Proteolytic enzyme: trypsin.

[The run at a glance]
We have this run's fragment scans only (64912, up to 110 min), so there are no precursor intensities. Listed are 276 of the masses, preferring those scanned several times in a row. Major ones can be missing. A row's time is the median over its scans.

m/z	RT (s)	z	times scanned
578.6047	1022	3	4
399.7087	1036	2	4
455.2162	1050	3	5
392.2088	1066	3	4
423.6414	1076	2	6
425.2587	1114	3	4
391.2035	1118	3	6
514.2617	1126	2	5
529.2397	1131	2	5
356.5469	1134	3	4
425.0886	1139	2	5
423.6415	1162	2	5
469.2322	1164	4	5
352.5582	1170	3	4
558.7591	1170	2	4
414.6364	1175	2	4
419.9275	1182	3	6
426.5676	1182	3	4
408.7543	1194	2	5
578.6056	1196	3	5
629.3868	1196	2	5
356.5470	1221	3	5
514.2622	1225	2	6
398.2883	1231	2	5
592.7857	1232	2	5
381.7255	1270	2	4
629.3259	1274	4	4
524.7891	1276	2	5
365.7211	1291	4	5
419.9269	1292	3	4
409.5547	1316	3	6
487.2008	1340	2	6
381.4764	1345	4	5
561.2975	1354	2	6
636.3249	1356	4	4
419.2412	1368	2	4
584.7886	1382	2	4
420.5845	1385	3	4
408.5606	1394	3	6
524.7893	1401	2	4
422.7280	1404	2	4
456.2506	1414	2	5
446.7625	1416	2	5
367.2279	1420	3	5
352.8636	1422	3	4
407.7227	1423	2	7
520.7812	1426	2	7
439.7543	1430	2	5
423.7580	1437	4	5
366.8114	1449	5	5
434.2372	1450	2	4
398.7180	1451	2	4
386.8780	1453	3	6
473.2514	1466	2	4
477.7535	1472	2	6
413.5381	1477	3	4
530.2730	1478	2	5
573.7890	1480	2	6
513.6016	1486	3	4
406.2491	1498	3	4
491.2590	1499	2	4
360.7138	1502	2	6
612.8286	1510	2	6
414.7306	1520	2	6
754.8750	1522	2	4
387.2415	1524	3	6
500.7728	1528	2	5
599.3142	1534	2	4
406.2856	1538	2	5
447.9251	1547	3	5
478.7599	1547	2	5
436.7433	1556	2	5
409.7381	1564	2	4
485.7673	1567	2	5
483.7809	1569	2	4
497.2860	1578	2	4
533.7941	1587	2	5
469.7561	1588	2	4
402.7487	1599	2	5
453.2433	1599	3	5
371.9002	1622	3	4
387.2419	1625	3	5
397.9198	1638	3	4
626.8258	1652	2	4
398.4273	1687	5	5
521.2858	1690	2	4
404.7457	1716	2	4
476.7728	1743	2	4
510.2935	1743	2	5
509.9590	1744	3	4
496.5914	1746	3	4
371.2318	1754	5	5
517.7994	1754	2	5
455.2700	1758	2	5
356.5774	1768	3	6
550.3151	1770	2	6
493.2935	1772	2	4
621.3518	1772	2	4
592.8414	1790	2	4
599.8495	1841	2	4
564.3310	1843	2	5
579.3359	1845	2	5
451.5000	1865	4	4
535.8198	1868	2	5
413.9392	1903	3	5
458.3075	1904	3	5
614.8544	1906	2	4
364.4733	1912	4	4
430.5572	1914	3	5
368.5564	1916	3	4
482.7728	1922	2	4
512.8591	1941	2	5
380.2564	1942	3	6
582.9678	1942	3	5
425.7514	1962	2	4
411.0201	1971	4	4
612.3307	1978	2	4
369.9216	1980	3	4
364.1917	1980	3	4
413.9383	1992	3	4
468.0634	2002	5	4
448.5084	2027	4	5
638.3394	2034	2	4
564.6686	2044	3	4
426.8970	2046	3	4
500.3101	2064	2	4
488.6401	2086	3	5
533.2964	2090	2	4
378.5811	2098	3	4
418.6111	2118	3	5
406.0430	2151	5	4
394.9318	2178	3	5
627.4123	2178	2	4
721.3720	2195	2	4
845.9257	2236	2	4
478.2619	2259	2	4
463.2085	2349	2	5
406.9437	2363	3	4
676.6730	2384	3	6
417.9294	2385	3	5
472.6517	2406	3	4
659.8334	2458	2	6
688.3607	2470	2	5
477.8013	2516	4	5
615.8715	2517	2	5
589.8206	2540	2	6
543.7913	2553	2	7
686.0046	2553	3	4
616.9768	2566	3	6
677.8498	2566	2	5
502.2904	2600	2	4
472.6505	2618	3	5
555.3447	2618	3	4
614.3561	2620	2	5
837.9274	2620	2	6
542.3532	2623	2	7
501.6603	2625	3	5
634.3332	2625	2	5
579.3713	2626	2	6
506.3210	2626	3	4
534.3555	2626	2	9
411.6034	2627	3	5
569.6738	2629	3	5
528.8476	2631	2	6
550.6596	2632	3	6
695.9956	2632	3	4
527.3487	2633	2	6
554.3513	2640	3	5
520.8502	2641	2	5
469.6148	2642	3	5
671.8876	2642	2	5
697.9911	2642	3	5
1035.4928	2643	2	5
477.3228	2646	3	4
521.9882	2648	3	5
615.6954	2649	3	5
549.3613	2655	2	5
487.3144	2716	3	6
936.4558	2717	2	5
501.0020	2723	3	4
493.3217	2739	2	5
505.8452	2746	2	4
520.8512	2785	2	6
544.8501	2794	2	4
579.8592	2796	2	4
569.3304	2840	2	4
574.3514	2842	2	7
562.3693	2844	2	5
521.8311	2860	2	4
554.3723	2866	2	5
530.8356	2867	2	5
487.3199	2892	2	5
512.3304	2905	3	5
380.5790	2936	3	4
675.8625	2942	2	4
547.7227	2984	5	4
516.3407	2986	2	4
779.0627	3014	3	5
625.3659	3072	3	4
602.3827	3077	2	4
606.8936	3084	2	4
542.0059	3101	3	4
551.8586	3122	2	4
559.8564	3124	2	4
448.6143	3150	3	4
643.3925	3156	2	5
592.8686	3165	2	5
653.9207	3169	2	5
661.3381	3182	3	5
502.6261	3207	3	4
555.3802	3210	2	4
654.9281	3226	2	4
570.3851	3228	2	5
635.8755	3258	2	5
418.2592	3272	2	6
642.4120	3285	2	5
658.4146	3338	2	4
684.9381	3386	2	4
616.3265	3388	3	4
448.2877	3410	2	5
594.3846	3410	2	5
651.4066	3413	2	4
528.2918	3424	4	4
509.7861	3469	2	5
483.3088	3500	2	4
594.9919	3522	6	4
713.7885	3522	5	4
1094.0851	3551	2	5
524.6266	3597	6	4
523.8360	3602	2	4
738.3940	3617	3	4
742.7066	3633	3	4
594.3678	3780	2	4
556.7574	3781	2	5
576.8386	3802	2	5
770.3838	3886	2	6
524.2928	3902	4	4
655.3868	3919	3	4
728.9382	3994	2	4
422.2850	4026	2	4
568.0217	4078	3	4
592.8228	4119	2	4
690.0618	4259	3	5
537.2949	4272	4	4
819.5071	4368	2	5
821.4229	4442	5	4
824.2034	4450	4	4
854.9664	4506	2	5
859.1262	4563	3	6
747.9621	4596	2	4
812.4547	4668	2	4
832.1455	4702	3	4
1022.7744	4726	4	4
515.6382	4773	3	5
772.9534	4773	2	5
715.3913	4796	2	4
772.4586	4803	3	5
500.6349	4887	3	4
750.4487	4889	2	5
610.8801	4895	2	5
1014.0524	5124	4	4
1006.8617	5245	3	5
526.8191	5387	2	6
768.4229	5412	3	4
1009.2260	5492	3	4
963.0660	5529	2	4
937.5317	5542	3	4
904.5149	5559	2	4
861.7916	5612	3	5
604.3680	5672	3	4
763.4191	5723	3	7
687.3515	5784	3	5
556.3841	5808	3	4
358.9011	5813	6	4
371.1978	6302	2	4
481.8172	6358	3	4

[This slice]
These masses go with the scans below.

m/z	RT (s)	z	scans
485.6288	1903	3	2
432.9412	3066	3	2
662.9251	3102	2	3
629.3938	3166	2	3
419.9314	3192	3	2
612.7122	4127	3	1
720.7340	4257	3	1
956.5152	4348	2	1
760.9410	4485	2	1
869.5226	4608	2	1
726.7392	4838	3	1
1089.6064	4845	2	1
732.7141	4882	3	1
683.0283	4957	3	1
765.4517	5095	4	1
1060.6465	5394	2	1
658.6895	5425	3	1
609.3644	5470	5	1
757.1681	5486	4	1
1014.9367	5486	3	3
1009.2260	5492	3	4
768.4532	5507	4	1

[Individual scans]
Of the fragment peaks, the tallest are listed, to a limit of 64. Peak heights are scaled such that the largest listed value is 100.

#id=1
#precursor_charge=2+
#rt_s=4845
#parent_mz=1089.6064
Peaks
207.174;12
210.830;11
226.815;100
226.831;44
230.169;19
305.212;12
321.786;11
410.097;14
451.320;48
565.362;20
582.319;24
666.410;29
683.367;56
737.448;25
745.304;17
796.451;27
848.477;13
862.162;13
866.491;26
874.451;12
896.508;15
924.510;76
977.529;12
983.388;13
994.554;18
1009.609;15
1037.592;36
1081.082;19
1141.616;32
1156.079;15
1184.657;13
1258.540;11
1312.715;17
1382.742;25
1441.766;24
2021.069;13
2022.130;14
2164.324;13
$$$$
Peptide call: [+304.2071]-NYTIQIFQEATNK[+304.2071] - 99%
Assignments:
* 305.212 = tag ion
* 451.320 = y1
* 565.362 = y2
* 582.319 = b2
* 666.410 = y3
* 683.367 = b3
* 737.448 = y4
* 796.451 = b4
* 848.477 = y5-H2O
* 866.491 = y5
* 924.510 = b5
* 977.529 = y6-NH3
* 994.554 = y6
* 1037.592 = b6
* 1081.082 = precursor-NH3++
* 1141.616 = y7
* 1184.657 = b7
* 1312.715 = b8
* 1441.766 = b9

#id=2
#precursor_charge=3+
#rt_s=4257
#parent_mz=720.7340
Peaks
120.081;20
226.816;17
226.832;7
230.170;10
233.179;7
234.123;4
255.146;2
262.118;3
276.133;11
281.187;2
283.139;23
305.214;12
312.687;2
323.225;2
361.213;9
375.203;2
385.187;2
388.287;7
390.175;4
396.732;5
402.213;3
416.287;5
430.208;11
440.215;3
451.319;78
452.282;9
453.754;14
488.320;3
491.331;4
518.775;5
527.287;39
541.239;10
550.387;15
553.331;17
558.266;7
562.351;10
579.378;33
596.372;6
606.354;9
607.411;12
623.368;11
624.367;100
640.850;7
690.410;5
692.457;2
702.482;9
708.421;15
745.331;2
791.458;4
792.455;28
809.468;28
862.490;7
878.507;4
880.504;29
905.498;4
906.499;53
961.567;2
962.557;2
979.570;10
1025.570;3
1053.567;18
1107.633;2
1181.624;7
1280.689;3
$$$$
Peptide call: [+304.2071]-FTAPANFQVATEQK[+304.2071] - 99%
Assignments:
* 120.081 = imm(F)
* 234.123 = internal-NF-CO
* 262.118 = internal-NF
* 276.133 = internal-FQ
* 283.139 = internal-PAN
* 305.214 = tag ion
* 375.203 = internal-FQV
* 390.175 = internal-NFQ
* 430.208 = internal-PANF
* 451.319 = y1
* 452.282 = b1
* 553.331 = b2
* 558.266 = internal-PANFQ
* 562.351 = y2-NH3
* 579.378 = y2
* 596.372 = a3
* 606.354 = b3-H2O
* 624.367 = b3
* 690.410 = y3-H2O
* 708.421 = y3
* 791.458 = y4-H2O
* 792.455 = b5
* 809.468 = y4
* 862.490 = y5-H2O
* 878.507 = a6
* 880.504 = y5
* 906.499 = b6
* 961.567 = y6-H2O
* 979.570 = y6
* 1025.570 = a7
* 1053.567 = b7
* 1107.633 = y7
* 1181.624 = b8
* 1280.689 = b9

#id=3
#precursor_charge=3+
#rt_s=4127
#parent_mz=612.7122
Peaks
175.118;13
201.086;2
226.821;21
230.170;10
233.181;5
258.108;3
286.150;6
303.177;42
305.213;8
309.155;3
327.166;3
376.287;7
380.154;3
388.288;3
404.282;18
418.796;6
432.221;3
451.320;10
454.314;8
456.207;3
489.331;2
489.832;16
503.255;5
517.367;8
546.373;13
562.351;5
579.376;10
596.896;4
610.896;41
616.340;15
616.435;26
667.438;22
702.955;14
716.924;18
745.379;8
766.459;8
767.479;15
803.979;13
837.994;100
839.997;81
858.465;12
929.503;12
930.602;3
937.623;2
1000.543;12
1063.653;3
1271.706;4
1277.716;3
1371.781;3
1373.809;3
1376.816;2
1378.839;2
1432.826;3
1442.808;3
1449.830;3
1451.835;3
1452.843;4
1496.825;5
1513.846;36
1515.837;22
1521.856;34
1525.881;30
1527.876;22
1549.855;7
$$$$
Peptide call: [+304.2071]-VK[+304.2071]AALELAEQR - 99%
Assignments:
* 175.118 = y1
* 286.150 = y2-NH3
* 303.177 = y2
* 305.213 = tag ion
* 376.287 = a1
* 404.282 = b1
* 418.796 = b2++
* 432.221 = y3
* 454.314 = b3++
* 489.832 = b4++
* 503.255 = y4
* 546.373 = b5++
* 610.896 = b6++
* 616.340 = y5
* 667.438 = b7++
* 702.955 = b8++
* 716.924 = y10++
* 745.379 = y6
* 767.479 = b9++
* 858.465 = y7
* 929.503 = y8
* 1000.543 = y9

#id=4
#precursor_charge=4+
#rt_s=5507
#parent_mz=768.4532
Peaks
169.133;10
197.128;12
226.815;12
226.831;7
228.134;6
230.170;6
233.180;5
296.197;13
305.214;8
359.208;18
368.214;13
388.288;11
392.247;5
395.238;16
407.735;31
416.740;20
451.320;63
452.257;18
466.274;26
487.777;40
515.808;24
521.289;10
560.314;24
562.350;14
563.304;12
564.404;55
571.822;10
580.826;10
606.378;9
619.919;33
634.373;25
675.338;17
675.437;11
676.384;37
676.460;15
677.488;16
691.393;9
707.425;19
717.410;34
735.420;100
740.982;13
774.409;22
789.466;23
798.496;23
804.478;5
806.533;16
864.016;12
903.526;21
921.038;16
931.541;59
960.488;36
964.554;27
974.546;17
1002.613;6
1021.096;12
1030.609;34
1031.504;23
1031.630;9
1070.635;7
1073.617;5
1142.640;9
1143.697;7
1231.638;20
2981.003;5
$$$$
Peptide call: [+304.2071]-ST[+27.9949]LTPVVISNMDEIK[+304.2071]ELIK[+304.2071] - 85%
Assignments:
* 169.133 = internal-PV-CO
* 197.128 = internal-PV
* 296.197 = internal-PVV
* 305.214 = tag ion
* 392.247 = b1
* 451.320 = y1
* 521.289 = b2
* 562.350 = internal-K[+304.2071]E
* 564.404 = y2
* 606.378 = a3
* 619.919 = y5++
* 634.373 = b3
* 675.437 = internal-EIK[+304.2071]
* 676.460 = y6++
* 677.488 = y3
* 707.425 = a4
* 717.410 = b4-H2O
* 735.420 = b4
* 740.982 = y7++
* 798.496 = y8++
* 804.478 = internal-EIK[+304.2071]E
* 806.533 = y4
* 864.016 = y9++
* 921.038 = y10++
* 931.541 = b6
* 964.554 = y11++
* 1002.613 = a7
* 1021.096 = y12++
* 1030.609 = b7
* 1070.635 = y13++
* 1143.697 = b8

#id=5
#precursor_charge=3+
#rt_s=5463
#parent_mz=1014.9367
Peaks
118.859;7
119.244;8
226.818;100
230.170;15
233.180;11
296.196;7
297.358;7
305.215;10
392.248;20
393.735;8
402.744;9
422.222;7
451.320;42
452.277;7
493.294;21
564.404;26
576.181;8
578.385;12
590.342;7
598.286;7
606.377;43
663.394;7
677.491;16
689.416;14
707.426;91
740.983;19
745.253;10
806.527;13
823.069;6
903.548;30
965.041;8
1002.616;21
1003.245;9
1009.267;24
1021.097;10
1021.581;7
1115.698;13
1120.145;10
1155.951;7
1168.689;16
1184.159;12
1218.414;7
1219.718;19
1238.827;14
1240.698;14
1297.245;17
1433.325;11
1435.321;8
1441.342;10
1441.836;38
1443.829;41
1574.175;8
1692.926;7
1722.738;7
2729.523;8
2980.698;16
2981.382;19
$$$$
Compared with scan 4, this peptide measures about 28.00 Da lighter. The peaks in common include that scan's b1, y1, y2, y3, y4, y7++ and y12++. Shifted by that mass: that scan's b2 to 493.294, b3 to 606.377, b4 to 707.426, b6 to 903.548, b7 to 1002.616.
Peptide call: [+304.2071]-STLTPVVISNMDEIK[+304.2071]ELIK[+304.2071] - 99%
Assignments:
* 296.196 = internal-PVV
* 305.215 = tag ion
* 392.248 = b1
* 451.320 = y1
* 493.294 = b2
* 564.404 = y2
* 578.385 = a3
* 606.377 = b3
* 677.491 = y3
* 689.416 = b4-H2O
* 707.426 = b4
* 740.983 = y7++
* 806.527 = y4
* 903.548 = b6
* 1002.616 = b7
* 1009.267 = precursor-NH3+++
* 1021.097 = y12++
* 1115.698 = b8
* 1168.689 = y15++
* 1238.827 = y5

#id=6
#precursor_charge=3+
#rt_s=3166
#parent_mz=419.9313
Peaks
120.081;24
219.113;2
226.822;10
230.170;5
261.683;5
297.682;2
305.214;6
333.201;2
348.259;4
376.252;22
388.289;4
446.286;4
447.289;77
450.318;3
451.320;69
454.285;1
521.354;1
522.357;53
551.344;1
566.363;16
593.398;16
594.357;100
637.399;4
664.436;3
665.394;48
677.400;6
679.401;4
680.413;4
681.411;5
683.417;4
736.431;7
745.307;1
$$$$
Peptide call: [+304.2071]-AAFAAAK[+304.2071] - 99%
Assignments:
* 120.081 = imm(F)
* 219.113 = internal-AF
* 261.683 = y2++
* 305.214 = tag ion
* 348.259 = a1
* 376.252 = b1
* 447.289 = b2
* 451.320 = y1
* 522.357 = y2
* 566.363 = a3
* 593.398 = y3
* 594.357 = b3
* 637.399 = a4
* 664.436 = y4
* 665.394 = b4
* 736.431 = b5

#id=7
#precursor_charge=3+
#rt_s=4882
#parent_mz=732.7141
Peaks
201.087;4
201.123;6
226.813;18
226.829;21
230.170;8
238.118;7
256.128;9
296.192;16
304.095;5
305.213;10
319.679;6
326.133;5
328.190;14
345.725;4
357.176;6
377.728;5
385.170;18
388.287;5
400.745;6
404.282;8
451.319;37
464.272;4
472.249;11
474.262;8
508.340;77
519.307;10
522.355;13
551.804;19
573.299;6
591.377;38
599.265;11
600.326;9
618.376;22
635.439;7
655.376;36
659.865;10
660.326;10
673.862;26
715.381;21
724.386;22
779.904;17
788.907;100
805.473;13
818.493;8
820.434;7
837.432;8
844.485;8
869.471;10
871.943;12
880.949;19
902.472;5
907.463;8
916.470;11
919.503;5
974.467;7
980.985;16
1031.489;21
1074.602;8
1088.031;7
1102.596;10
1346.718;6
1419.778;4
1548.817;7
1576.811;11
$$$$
Peptide call: [+304.2071]-VDVISM[+15.9949]SLGGAWSTPAER - 90%
Assignments:
* 305.213 = tag ion
* 404.282 = b1
* 472.249 = y4
* 519.307 = b2
* 573.299 = y5
* 618.376 = b3
* 660.326 = y6
* 818.493 = b5
* 974.467 = y9
* 1031.489 = y10
Likely interfering peptide: [+304.2071]-FRPSYFPFTEPSAEVDVM[+15.9949]GK[+304.2071], 4+, precursor 732.88. Ions: y1 451.319, y2 508.340, y3 655.376, y5 869.471, b6 1102.596, b8 1346.718, b10 1576.811

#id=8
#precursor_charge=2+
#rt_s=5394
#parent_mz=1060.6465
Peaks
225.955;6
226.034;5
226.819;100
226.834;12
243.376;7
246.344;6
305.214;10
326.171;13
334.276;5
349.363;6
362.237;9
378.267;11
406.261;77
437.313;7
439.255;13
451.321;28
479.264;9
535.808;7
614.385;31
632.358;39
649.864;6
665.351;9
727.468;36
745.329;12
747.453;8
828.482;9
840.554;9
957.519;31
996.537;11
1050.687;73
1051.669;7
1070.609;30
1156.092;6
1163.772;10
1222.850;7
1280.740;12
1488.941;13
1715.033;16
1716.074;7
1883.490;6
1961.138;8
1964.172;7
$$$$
Peptide call: [+304.2071]-TPEPVELPLILYK[+304.2071] - 99%
Assignments:
* 305.214 = tag ion
* 326.171 = internal-EPV
* 378.267 = a1
* 406.261 = b1
* 437.313 = internal-LPLI
* 439.255 = internal-PVEL
* 451.321 = y1
* 614.385 = y2
* 632.358 = b3
* 665.351 = internal-PEPVEL
* 727.468 = y3
* 828.482 = b5
* 840.554 = y4
* 957.519 = b6
* 1050.687 = y6
* 1070.609 = b7
* 1163.772 = y7
* 1280.740 = b9
* 1488.941 = y10
* 1715.033 = y12

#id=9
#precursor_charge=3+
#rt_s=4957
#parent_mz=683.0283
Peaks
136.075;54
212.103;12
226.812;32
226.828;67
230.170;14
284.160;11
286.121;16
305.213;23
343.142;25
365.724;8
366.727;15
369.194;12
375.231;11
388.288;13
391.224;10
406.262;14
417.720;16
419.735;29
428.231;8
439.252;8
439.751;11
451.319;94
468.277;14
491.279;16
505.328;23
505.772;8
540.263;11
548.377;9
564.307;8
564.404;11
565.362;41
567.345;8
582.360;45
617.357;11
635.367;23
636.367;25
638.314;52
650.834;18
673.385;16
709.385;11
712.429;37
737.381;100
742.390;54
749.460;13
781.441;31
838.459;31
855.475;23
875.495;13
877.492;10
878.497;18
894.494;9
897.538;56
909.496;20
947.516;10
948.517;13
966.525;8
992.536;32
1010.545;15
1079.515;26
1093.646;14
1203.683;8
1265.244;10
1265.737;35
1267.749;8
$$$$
Peptide call: [+304.2071]-DAM[+15.9949]VPMGGLLC[+57.0215]MK[+304.2071] - 99%
Assignments:
* 286.121 = internal-PMG
* 305.213 = tag ion
* 343.142 = internal-PMGG
* 451.319 = y1
* 491.279 = b2
* 582.360 = y2
* 638.314 = b3
* 673.385 = b4-CH4SO
* 709.385 = a4
* 737.381 = b4
* 742.390 = y3
* 855.475 = y4
* 1079.515 = b8
Likely interfering peptide: [+304.2071]-YVDVGATYYFNK[+304.2071], 3+, precursor 683.37. Ions: y2 565.362, b2 567.345, y3 712.429, b4 781.441, b5 838.459, y4 875.495, b6 909.496, b7 1010.545

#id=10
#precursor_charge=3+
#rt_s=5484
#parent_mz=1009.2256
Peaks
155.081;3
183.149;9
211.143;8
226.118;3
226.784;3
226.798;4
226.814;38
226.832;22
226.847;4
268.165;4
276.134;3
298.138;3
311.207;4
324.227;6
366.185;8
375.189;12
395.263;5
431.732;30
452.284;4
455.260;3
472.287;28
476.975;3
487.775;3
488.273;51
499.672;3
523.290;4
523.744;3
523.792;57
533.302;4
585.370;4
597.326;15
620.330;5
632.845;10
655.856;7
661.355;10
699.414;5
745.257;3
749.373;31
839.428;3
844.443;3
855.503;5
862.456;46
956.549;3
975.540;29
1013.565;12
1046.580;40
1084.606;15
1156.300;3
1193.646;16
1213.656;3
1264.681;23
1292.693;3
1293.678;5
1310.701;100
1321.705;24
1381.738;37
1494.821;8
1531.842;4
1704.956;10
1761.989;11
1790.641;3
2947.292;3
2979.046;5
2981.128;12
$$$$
Peptide call: [+304.2071]-GGNSELLAFAGPLLAPEAGTGVNIPLSR - 99%
Assignments:
* 155.081 = internal-GP
* 183.149 = internal-PL-CO
* 211.143 = internal-PL
* 226.118 = internal-AGP
* 268.165 = internal-GPL
* 276.134 = internal-FAG
* 298.138 = internal-APE
* 324.227 = internal-PLL
* 395.263 = internal-PLLA
* 455.260 = y4-NH3
* 472.287 = y4
* 533.302 = b3
* 585.370 = y5
* 620.330 = b4
* 655.856 = y13++
* 699.414 = y6
* 749.373 = b5
* 844.443 = b6-H2O
* 855.503 = y8
* 862.456 = b6
* 956.549 = y9
* 975.540 = b7
* 1013.565 = y10
* 1046.580 = b8
* 1084.606 = y11
* 1193.646 = b9
* 1213.656 = y12
* 1264.681 = b10
* 1292.693 = y13-H2O
* 1293.678 = y13-NH3
* 1310.701 = y13
* 1321.705 = b11
* 1381.738 = y14
* 1494.821 = y15
* 1531.842 = b13
* 1704.956 = y17
* 1761.989 = y18

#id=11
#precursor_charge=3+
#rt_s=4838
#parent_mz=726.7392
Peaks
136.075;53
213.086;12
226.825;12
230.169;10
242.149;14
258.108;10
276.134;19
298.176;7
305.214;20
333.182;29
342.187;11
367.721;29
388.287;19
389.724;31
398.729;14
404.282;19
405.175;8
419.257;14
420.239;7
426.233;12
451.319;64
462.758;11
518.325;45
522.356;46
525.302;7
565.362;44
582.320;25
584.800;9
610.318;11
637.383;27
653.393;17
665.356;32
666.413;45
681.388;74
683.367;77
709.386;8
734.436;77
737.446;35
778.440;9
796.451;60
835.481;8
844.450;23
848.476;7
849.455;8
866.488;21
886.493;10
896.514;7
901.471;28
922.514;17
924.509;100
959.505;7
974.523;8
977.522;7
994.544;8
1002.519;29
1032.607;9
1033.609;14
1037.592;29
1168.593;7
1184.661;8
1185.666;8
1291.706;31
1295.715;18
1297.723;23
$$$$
The same neutral mass as scan 1, at another charge and at about the same time. Shared peaks include scan 1's b6, b7, y1, y2, y3, y4, y5 and y6.
Peptide call: [+304.2071]-NYTIQIFQEATNK[+304.2071] - 99%
Assignments:
* 136.075 = imm(Y)
* 242.149 = internal-IQ
* 258.108 = internal-QE
* 276.134 = internal-FQ
* 305.214 = tag ion
* 405.175 = internal-FQE
* 419.257 = b1
* 451.319 = y1
* 565.362 = y2
* 582.320 = b2
* 665.356 = b3-H2O
* 666.413 = y3
* 683.367 = b3
* 737.446 = y4
* 778.440 = b4-H2O
* 796.451 = b4
* 848.476 = y5-H2O
* 849.455 = y5-NH3
* 866.488 = y5
* 896.514 = a5
* 924.509 = b5
* 977.522 = y6-NH3
* 994.544 = y6
* 1037.592 = b6
* 1184.661 = b7
* 1185.666 = b7 isotope
Likely interfering peptide: [+304.2071]-VNYYGTPSPLSQVASISTPDAK[+304.2071], 4+, precursor 726.65. Ions: b2 518.325, y2 522.356, y3 637.383, b3 681.388, y4 734.436, y5 835.481, b4 844.450, b5 901.471, y6 922.514, b6 1002.519

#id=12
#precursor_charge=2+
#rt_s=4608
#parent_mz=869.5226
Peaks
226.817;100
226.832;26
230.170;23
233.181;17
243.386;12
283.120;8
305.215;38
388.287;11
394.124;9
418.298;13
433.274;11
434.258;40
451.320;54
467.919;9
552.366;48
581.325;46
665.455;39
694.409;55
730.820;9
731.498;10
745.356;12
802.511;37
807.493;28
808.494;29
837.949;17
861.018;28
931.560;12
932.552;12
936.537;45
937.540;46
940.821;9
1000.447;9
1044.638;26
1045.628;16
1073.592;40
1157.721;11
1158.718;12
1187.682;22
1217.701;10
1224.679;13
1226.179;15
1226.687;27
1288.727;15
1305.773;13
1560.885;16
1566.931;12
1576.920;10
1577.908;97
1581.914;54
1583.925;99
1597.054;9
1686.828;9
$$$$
Peptide call: [+304.2071]-EFILEHLTK[+304.2071] - 99%
Assignments:
* 305.215 = tag ion
* 434.258 = b1
* 451.320 = y1
* 552.366 = y2
* 581.325 = b2
* 665.455 = y3
* 694.409 = b3
* 802.511 = y4
* 807.493 = b4
* 808.494 = b4 isotope
* 861.018 = precursor-NH3++
* 931.560 = y5
* 936.537 = b5
* 937.540 = b5 isotope
* 1044.638 = y6
* 1073.592 = b6
* 1157.721 = y7
* 1158.718 = y7 isotope

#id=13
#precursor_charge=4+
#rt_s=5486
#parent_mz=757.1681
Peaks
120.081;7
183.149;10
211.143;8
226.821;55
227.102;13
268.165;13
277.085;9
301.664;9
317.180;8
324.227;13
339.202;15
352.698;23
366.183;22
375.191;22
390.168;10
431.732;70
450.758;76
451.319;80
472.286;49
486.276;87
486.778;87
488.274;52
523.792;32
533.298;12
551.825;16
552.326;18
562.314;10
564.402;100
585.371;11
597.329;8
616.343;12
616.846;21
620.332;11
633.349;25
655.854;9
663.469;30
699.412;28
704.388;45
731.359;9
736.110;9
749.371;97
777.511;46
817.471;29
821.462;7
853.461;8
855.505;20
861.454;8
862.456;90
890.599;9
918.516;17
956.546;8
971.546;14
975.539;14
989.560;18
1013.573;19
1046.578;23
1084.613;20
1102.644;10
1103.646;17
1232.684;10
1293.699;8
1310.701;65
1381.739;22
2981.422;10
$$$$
Same neutral mass as scan 10, at another charge and at about the same time. Shared peaks include that scan's y6, y8, y9, y10, y11, y13, y13++ and y14.
Peptide call: [+304.2071]-GGNSELLAFAGPLLAPEAGTGVNIPLSR - 99%
Assignments:
* 120.081 = imm(F)
* 268.165 = internal-GPL
* 324.227 = internal-PLL
* 339.202 = internal-AGPL
* 472.286 = y4
* 533.298 = b3
* 585.371 = y5
* 620.332 = b4
* 655.854 = y13++
* 699.412 = y6
* 731.359 = b5-H2O
* 749.371 = b5
* 855.505 = y8
* 862.456 = b6
* 956.546 = y9
* 975.539 = b7
* 1013.573 = y10
* 1046.578 = b8
* 1084.613 = y11
* 1310.701 = y13
* 1381.739 = y14
Likely interfering peptide: [+304.2071]-GAEAALTALEM[+15.9949]INVLK[+304.2071], 3+, precursor 756.78. Ions: y1 451.319, b3 562.314, y2 564.402, b4 633.349, y3 663.469, b5 704.388, y4 777.511, b6 817.471, y5 890.599, b7 918.516, b8 989.560, b9 1102.644

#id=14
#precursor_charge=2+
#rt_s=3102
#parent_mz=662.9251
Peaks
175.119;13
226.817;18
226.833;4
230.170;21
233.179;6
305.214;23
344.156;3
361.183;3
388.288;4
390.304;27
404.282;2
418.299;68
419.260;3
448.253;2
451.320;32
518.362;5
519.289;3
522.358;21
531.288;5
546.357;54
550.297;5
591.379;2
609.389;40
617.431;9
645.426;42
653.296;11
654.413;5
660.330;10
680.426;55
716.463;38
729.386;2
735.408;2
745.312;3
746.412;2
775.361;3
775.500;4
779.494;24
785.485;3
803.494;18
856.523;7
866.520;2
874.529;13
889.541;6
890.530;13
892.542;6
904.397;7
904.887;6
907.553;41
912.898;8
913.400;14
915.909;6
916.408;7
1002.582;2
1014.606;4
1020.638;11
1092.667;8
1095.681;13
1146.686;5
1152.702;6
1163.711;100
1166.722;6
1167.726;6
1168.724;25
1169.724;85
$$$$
Peptide call: [+304.2071]-IQVASAK[+304.2071] - 99%
Assignments:
* 305.214 = tag ion
* 390.304 = a1
* 418.299 = b1
* 451.320 = y1
* 518.362 = a2
* 522.358 = y2
* 546.357 = b2
* 591.379 = y3-H2O
* 609.389 = y3
* 617.431 = a3
* 645.426 = b3
* 654.413 = precursor-NH3++
* 680.426 = y4
* 716.463 = b4
* 775.500 = a5
* 779.494 = y5
* 785.485 = b5-H2O
* 803.494 = b5
* 856.523 = b6-H2O
* 874.529 = b6
* 889.541 = y6-H2O
* 890.530 = y6-NH3
* 907.553 = y6
Likely interfering peptide: [+304.2071]-NFDNMREDEGLADR, 3+, precursor 662.65. Ions: y1 175.119, y3 361.183, y5 531.288, y6 660.330, y7 775.361, y8 904.397

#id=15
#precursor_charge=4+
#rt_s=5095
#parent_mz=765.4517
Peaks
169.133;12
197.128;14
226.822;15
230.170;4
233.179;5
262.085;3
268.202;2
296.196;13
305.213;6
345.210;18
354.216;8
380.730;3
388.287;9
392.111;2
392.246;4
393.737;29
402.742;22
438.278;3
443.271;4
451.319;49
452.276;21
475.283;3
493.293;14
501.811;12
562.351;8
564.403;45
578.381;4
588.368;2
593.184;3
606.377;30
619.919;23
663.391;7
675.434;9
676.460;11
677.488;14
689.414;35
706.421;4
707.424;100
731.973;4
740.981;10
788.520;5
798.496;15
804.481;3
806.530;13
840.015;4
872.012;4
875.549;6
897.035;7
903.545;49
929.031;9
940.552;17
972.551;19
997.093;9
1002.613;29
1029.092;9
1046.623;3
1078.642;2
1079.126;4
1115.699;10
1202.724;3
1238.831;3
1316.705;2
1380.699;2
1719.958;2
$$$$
Relative to scan 5, the neutral mass is about 15.99 Da heavier. Recurring here: scan 5's b7, b8, y1, y2, y3, y4, y5 and y7++. Moved by the same mass, divided by the ion's charge: scan 5's y12++ to 1029.092.
Peptide call: [+304.2071]-STLTPVVISNM[+15.9949]DEIK[+304.2071]ELIK[+304.2071] - 99%
Assignments:
* 169.133 = internal-PV-CO
* 197.128 = internal-PV
* 262.085 = internal-NM[+15.9949]
* 296.196 = internal-PVV
* 305.213 = tag ion
* 392.111 = internal-M[+15.9949]DE
* 392.246 = b1
* 451.319 = y1
* 475.283 = b2-H2O
* 493.293 = b2
* 562.351 = internal-K[+304.2071]E
* 564.403 = y2
* 578.381 = a3
* 588.368 = b3-H2O
* 606.377 = b3
* 619.919 = y5++
* 675.434 = internal-EIK[+304.2071]
* 676.460 = y6++
* 677.488 = y3
* 689.414 = b4-H2O
* 707.424 = b4
* 731.973 = y7-H2O++
* 740.981 = y7++
* 788.520 = y4-H2O
* 798.496 = y8++
* 804.481 = b5
* 806.530 = y4
* 840.015 = y9-CH4SO++
* 872.012 = y9++
* 875.549 = a6
* 897.035 = y10-CH4SO++
* 903.545 = b6
* 929.031 = y10++
* 940.552 = y11-CH4SO++
* 972.551 = y11++
* 997.093 = y12-CH4SO++
* 1002.613 = b7
* 1029.092 = y12++
* 1115.699 = b8
* 1202.724 = b9
* 1238.831 = y5

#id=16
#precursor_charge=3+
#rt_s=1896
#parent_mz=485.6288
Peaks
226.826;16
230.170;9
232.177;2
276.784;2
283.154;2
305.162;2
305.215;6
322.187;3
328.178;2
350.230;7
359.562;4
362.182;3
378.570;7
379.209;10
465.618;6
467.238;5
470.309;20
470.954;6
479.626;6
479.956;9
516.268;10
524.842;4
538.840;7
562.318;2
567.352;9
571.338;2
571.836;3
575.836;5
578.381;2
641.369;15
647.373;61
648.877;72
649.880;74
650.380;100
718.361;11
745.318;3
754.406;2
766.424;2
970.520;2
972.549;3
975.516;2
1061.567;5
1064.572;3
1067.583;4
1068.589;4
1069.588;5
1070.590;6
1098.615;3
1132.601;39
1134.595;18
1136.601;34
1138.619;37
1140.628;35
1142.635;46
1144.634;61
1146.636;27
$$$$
Peptide call: [+304.2071]-K[+304.2071]TTHGFR - 90%
Assignments:
* 305.162 = y2-NH3
* 305.215 = tag ion
* 322.187 = y2
* 362.182 = y3-NH3
* 379.209 = y3
* 470.309 = b3++
* 479.626 = precursor-H2O+++
* 479.956 = precursor-NH3+++
* 516.268 = y4
* 538.840 = b4++
* 567.352 = b5++
* 718.361 = y6

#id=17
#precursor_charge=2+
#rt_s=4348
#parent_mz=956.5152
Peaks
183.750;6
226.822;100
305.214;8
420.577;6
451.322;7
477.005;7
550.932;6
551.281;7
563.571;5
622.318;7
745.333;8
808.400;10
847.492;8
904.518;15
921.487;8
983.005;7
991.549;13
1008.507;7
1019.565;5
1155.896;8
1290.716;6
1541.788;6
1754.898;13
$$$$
Peptide call: [+304.2071]-MDAWLSGPNANK[+304.2071] - 99%
Assignments:
* 305.214 = tag ion
* 451.322 = y1
* 551.281 = b2
* 622.318 = b3
* 808.400 = b4
* 847.492 = y5
* 904.518 = y6
* 921.487 = b5
* 991.549 = y7
* 1008.507 = b6
* 1290.716 = y9

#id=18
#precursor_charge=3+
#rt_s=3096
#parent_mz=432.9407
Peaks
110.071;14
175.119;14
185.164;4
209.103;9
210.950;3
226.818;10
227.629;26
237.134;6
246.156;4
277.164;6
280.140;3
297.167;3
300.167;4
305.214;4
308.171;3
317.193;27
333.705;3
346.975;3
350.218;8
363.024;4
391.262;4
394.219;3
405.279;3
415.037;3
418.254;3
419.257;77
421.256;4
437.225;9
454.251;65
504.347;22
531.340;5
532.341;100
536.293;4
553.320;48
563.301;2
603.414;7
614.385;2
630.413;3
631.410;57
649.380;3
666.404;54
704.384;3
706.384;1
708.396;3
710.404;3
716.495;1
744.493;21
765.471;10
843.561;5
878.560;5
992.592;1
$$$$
Peptide call: [+304.2071]-NLVLVHAAR - 99%
Assignments:
* 110.071 = imm(H)
* 175.119 = y1
* 209.103 = internal-HA
* 227.629 = y4++
* 237.134 = internal-VH
* 246.156 = y2
* 277.164 = y5++
* 280.140 = internal-HAA
* 300.167 = y3-NH3
* 305.214 = tag ion
* 308.171 = internal-VHA
* 317.193 = y3
* 333.705 = y6++
* 350.218 = internal-LVH
* 391.262 = a1
* 419.257 = b1
* 421.256 = internal-LVHA
* 437.225 = y4-NH3
* 454.251 = y4
* 504.347 = a2
* 532.341 = b2
* 536.293 = y5-NH3
* 553.320 = y5
* 603.414 = a3
* 614.385 = b3-NH3
* 631.410 = b3
* 649.380 = y6-NH3
* 666.404 = y6
* 716.495 = a4
* 744.493 = b4
* 765.471 = y7
* 843.561 = b5
* 878.560 = y8

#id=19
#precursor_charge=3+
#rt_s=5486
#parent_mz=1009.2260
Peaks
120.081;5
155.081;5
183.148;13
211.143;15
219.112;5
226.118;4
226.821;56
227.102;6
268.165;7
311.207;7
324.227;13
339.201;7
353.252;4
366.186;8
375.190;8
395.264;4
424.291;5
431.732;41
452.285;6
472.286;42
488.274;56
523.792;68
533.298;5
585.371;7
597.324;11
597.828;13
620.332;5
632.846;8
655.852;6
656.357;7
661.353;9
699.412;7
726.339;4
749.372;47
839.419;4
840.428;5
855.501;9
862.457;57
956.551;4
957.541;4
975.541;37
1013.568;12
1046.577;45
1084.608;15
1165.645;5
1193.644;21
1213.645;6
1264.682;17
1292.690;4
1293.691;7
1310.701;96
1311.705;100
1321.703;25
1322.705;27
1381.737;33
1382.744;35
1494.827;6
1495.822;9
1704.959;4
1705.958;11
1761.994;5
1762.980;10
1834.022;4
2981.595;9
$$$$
The same precursor as scan 10 and at about the same time. The peaks in common include scan 10's y11, y12, y13, y13++, y14, y15, y17 and y18.
Peptide call: [+304.2071]-GGNSELLAFAGPLLAPEAGTGVNIPLSR - 99%
Assignments:
* 120.081 = imm(F)
* 155.081 = internal-GP
* 183.148 = internal-PL-CO
* 211.143 = internal-PL
* 219.112 = internal-AF
* 226.118 = internal-AGP
* 227.102 = internal-PE
* 268.165 = internal-GPL
* 324.227 = internal-PLL
* 339.201 = internal-AGPL
* 395.264 = internal-PLLA
* 472.286 = y4
* 533.298 = b3
* 585.371 = y5
* 620.332 = b4
* 655.852 = y13++
* 656.357 = y13++ isotope
* 699.412 = y6
* 749.372 = b5
* 855.501 = y8
* 862.457 = b6
* 956.551 = y9
* 975.541 = b7
* 1013.568 = y10
* 1046.577 = b8
* 1084.608 = y11
* 1165.645 = a9
* 1193.644 = b9
* 1213.645 = y12
* 1264.682 = b10
* 1292.690 = y13-H2O
* 1310.701 = y13
* 1311.705 = y13 isotope
* 1321.703 = b11
* 1322.705 = b11 isotope
* 1381.737 = y14
* 1382.744 = y14 isotope
* 1494.827 = y15
* 1495.822 = y15 isotope
* 1704.959 = y17
* 1761.994 = y18

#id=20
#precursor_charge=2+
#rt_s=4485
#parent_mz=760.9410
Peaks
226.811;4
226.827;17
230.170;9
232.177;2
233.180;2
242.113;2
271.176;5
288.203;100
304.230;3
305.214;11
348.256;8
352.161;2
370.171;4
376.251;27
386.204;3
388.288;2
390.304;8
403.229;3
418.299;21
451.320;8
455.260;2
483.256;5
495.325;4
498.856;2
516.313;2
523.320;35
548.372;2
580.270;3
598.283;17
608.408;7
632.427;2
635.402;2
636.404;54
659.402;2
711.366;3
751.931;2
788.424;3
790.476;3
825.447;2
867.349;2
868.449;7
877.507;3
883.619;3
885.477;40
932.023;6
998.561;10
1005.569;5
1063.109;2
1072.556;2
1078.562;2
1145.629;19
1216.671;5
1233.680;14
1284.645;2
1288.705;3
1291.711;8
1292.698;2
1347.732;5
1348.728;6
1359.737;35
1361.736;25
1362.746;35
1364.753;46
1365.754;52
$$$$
Peptide call: [+304.2071]-AFLPGSQIDLR - 99%
Assignments:
* 242.113 = internal-PGS
* 271.176 = y2-NH3
* 288.203 = y2
* 305.214 = tag ion
* 348.256 = a1
* 370.171 = internal-PGSQ
* 376.251 = b1
* 386.204 = y3-NH3
* 403.229 = y3
* 483.256 = internal-PGSQI
* 495.325 = a2
* 516.313 = y4
* 523.320 = b2
* 598.283 = internal-PGSQID
* 608.408 = a3
* 636.404 = b3
* 751.931 = precursor-H2O++
* 788.424 = y7
* 790.476 = b5
* 868.449 = y8-NH3
* 877.507 = b6
* 885.477 = y8
* 998.561 = y9
* 1005.569 = b7
* 1145.629 = y10
* 1233.680 = b9

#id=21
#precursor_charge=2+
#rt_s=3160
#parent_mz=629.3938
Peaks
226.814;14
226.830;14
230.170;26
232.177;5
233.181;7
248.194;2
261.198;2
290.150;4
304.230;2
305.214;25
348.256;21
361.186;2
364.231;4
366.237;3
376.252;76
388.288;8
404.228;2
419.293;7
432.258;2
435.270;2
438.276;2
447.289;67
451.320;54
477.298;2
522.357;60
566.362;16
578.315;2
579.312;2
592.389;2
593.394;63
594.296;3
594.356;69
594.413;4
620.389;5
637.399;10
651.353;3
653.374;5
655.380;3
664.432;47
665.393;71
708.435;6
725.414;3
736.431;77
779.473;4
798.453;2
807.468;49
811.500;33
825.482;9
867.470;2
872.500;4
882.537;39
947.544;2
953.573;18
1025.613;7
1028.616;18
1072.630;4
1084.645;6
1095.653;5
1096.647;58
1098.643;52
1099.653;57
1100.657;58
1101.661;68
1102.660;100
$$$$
Same neutral mass as scan 6, in a different charge state and at about the same time. Shared peaks include that scan's b2, b3, b4, b5, y1, y2, y3 and y4.
Peptide call: [+304.2071]-AAFAAAK[+304.2071] - 99%
Assignments:
* 290.150 = internal-AFA
* 305.214 = tag ion
* 348.256 = a1
* 361.186 = internal-AFAA
* 376.252 = b1
* 419.293 = a2
* 447.289 = b2
* 451.320 = y1
* 522.357 = y2
* 566.362 = a3
* 593.394 = y3
* 594.356 = b3
* 620.389 = precursor-H2O++
* 637.399 = a4
* 664.432 = y4
* 665.393 = b4
* 708.435 = a5
* 736.431 = b5
* 779.473 = a6
* 807.468 = b6
* 811.500 = y5
* 882.537 = y6

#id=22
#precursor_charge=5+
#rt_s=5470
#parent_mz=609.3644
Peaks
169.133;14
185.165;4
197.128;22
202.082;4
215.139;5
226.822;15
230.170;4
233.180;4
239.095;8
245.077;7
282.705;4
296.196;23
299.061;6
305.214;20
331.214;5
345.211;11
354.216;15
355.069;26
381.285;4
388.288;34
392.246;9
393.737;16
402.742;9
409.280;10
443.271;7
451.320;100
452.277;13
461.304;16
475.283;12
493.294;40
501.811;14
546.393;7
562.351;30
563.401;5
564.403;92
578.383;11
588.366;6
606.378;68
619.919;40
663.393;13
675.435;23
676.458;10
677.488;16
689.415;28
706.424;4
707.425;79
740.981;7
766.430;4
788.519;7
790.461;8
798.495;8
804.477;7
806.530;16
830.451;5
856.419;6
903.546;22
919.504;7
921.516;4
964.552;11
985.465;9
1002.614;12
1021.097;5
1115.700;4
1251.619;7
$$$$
The same neutral mass as scan 5, in a different charge state and at about the same time. Shared peaks include scan 5's b7, b8, y1, y2, y3, y4, y7++ and y12++.
Peptide call: [+304.2071]-STLTPVVISNMDEIK[+304.2071]ELIK[+304.2071] - 99%
Assignments:
* 169.133 = internal-PV-CO
* 197.128 = internal-PV
* 202.082 = internal-SN
* 215.139 = internal-TL
* 245.077 = internal-DE
* 282.705 = y2++
* 296.196 = internal-PVV
* 305.214 = tag ion
* 392.246 = b1
* 409.280 = internal-PVVI
* 451.320 = y1
* 475.283 = b2-H2O
* 493.294 = b2
* 546.393 = y2-H2O
* 562.351 = internal-K[+304.2071]E
* 564.403 = y2
* 578.383 = a3
* 588.366 = b3-H2O
* 606.378 = b3
* 619.919 = y5++
* 675.435 = internal-EIK[+304.2071]
* 676.458 = y6++
* 677.488 = y3
* 689.415 = b4-H2O
* 707.425 = b4
* 740.981 = y7++
* 788.519 = y4-H2O
* 790.461 = internal-DEIK[+304.2071]
* 798.495 = y8++
* 804.477 = b5
* 806.530 = y4
* 903.546 = b6
* 964.552 = y11++
* 1002.614 = b7
* 1021.097 = y12++
* 1115.700 = b8

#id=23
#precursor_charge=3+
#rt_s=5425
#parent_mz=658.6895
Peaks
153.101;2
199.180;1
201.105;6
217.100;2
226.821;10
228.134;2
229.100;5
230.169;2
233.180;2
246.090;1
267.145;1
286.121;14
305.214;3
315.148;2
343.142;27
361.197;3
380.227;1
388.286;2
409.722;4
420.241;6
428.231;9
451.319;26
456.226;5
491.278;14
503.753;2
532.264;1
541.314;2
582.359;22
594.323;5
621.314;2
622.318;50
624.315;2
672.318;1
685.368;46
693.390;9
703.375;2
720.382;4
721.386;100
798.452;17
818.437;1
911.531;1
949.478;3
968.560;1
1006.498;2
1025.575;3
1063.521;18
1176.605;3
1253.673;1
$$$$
Relative to scan 9, this peptide measures about 73.02 Da lighter. The peaks in common include scan 9's b2, y1 and y2. Shifted by that mass: scan 9's b8 to 1006.498 (b7 here).
Peptide call: [+304.2071]-DAMVPMGGLLCMK[+304.2071] - 99%
Assignments:
* 201.105 = internal-PM-CO
* 217.100 = internal-LC
* 228.134 = internal-GGL
* 229.100 = internal-PM
* 246.090 = internal-MGG
* 286.121 = internal-PMG
* 305.214 = tag ion
* 343.142 = internal-PMGG
* 420.241 = b1
* 451.319 = y1
* 456.226 = internal-PMGGL
* 491.278 = b2
* 582.359 = y2
* 594.323 = a3
* 622.318 = b3
* 685.368 = y3
* 693.390 = a4
* 703.375 = b4-H2O
* 721.386 = b4
* 798.452 = y4
* 818.437 = b5
* 911.531 = y5
* 949.478 = b6
* 968.560 = y6
* 1006.498 = b7
* 1025.575 = y7
* 1063.521 = b8
* 1176.605 = b9
* 1253.673 = y9

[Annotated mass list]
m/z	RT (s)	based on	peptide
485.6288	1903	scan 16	[+304.2071]-K[+304.2071]TTHGFR
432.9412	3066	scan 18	[+304.2071]-NLVLVHAAR
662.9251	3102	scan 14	[+304.2071]-IQVASAK[+304.2071]
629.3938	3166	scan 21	[+304.2071]-AAFAAAK[+304.2071]
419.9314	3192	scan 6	[+304.2071]-AAFAAAK[+304.2071]
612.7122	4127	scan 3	[+304.2071]-VK[+304.2071]AALELAEQR
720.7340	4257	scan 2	[+304.2071]-FTAPANFQVATEQK[+304.2071]
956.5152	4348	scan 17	[+304.2071]-MDAWLSGPNANK[+304.2071]
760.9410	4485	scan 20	[+304.2071]-AFLPGSQIDLR
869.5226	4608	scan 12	[+304.2071]-EFILEHLTK[+304.2071]
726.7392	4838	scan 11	[+304.2071]-NYTIQIFQEATNK[+304.2071]
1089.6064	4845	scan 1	[+304.2071]-NYTIQIFQEATNK[+304.2071]
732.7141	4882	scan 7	[+304.2071]-VDVISM[+15.9949]SLGGAWSTPAER
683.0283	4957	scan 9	[+304.2071]-DAM[+15.9949]VPMGGLLC[+57.0215]MK[+304.2071]
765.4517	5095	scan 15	[+304.2071]-STLTPVVISNM[+15.9949]DEIK[+304.2071]ELIK[+304.2071]
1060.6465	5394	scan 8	[+304.2071]-TPEPVELPLILYK[+304.2071]
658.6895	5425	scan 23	[+304.2071]-DAMVPMGGLLCMK[+304.2071]
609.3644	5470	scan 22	[+304.2071]-STLTPVVISNMDEIK[+304.2071]ELIK[+304.2071]
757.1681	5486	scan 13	[+304.2071]-GGNSELLAFAGPLLAPEAGTGVNIPLSR
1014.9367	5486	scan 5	[+304.2071]-STLTPVVISNMDEIK[+304.2071]ELIK[+304.2071]
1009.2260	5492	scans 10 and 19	[+304.2071]-GGNSELLAFAGPLLAPEAGTGVNIPLSR
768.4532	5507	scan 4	[+304.2071]-ST[+27.9949]LTPVVISNMDEIK[+304.2071]ELIK[+304.2071]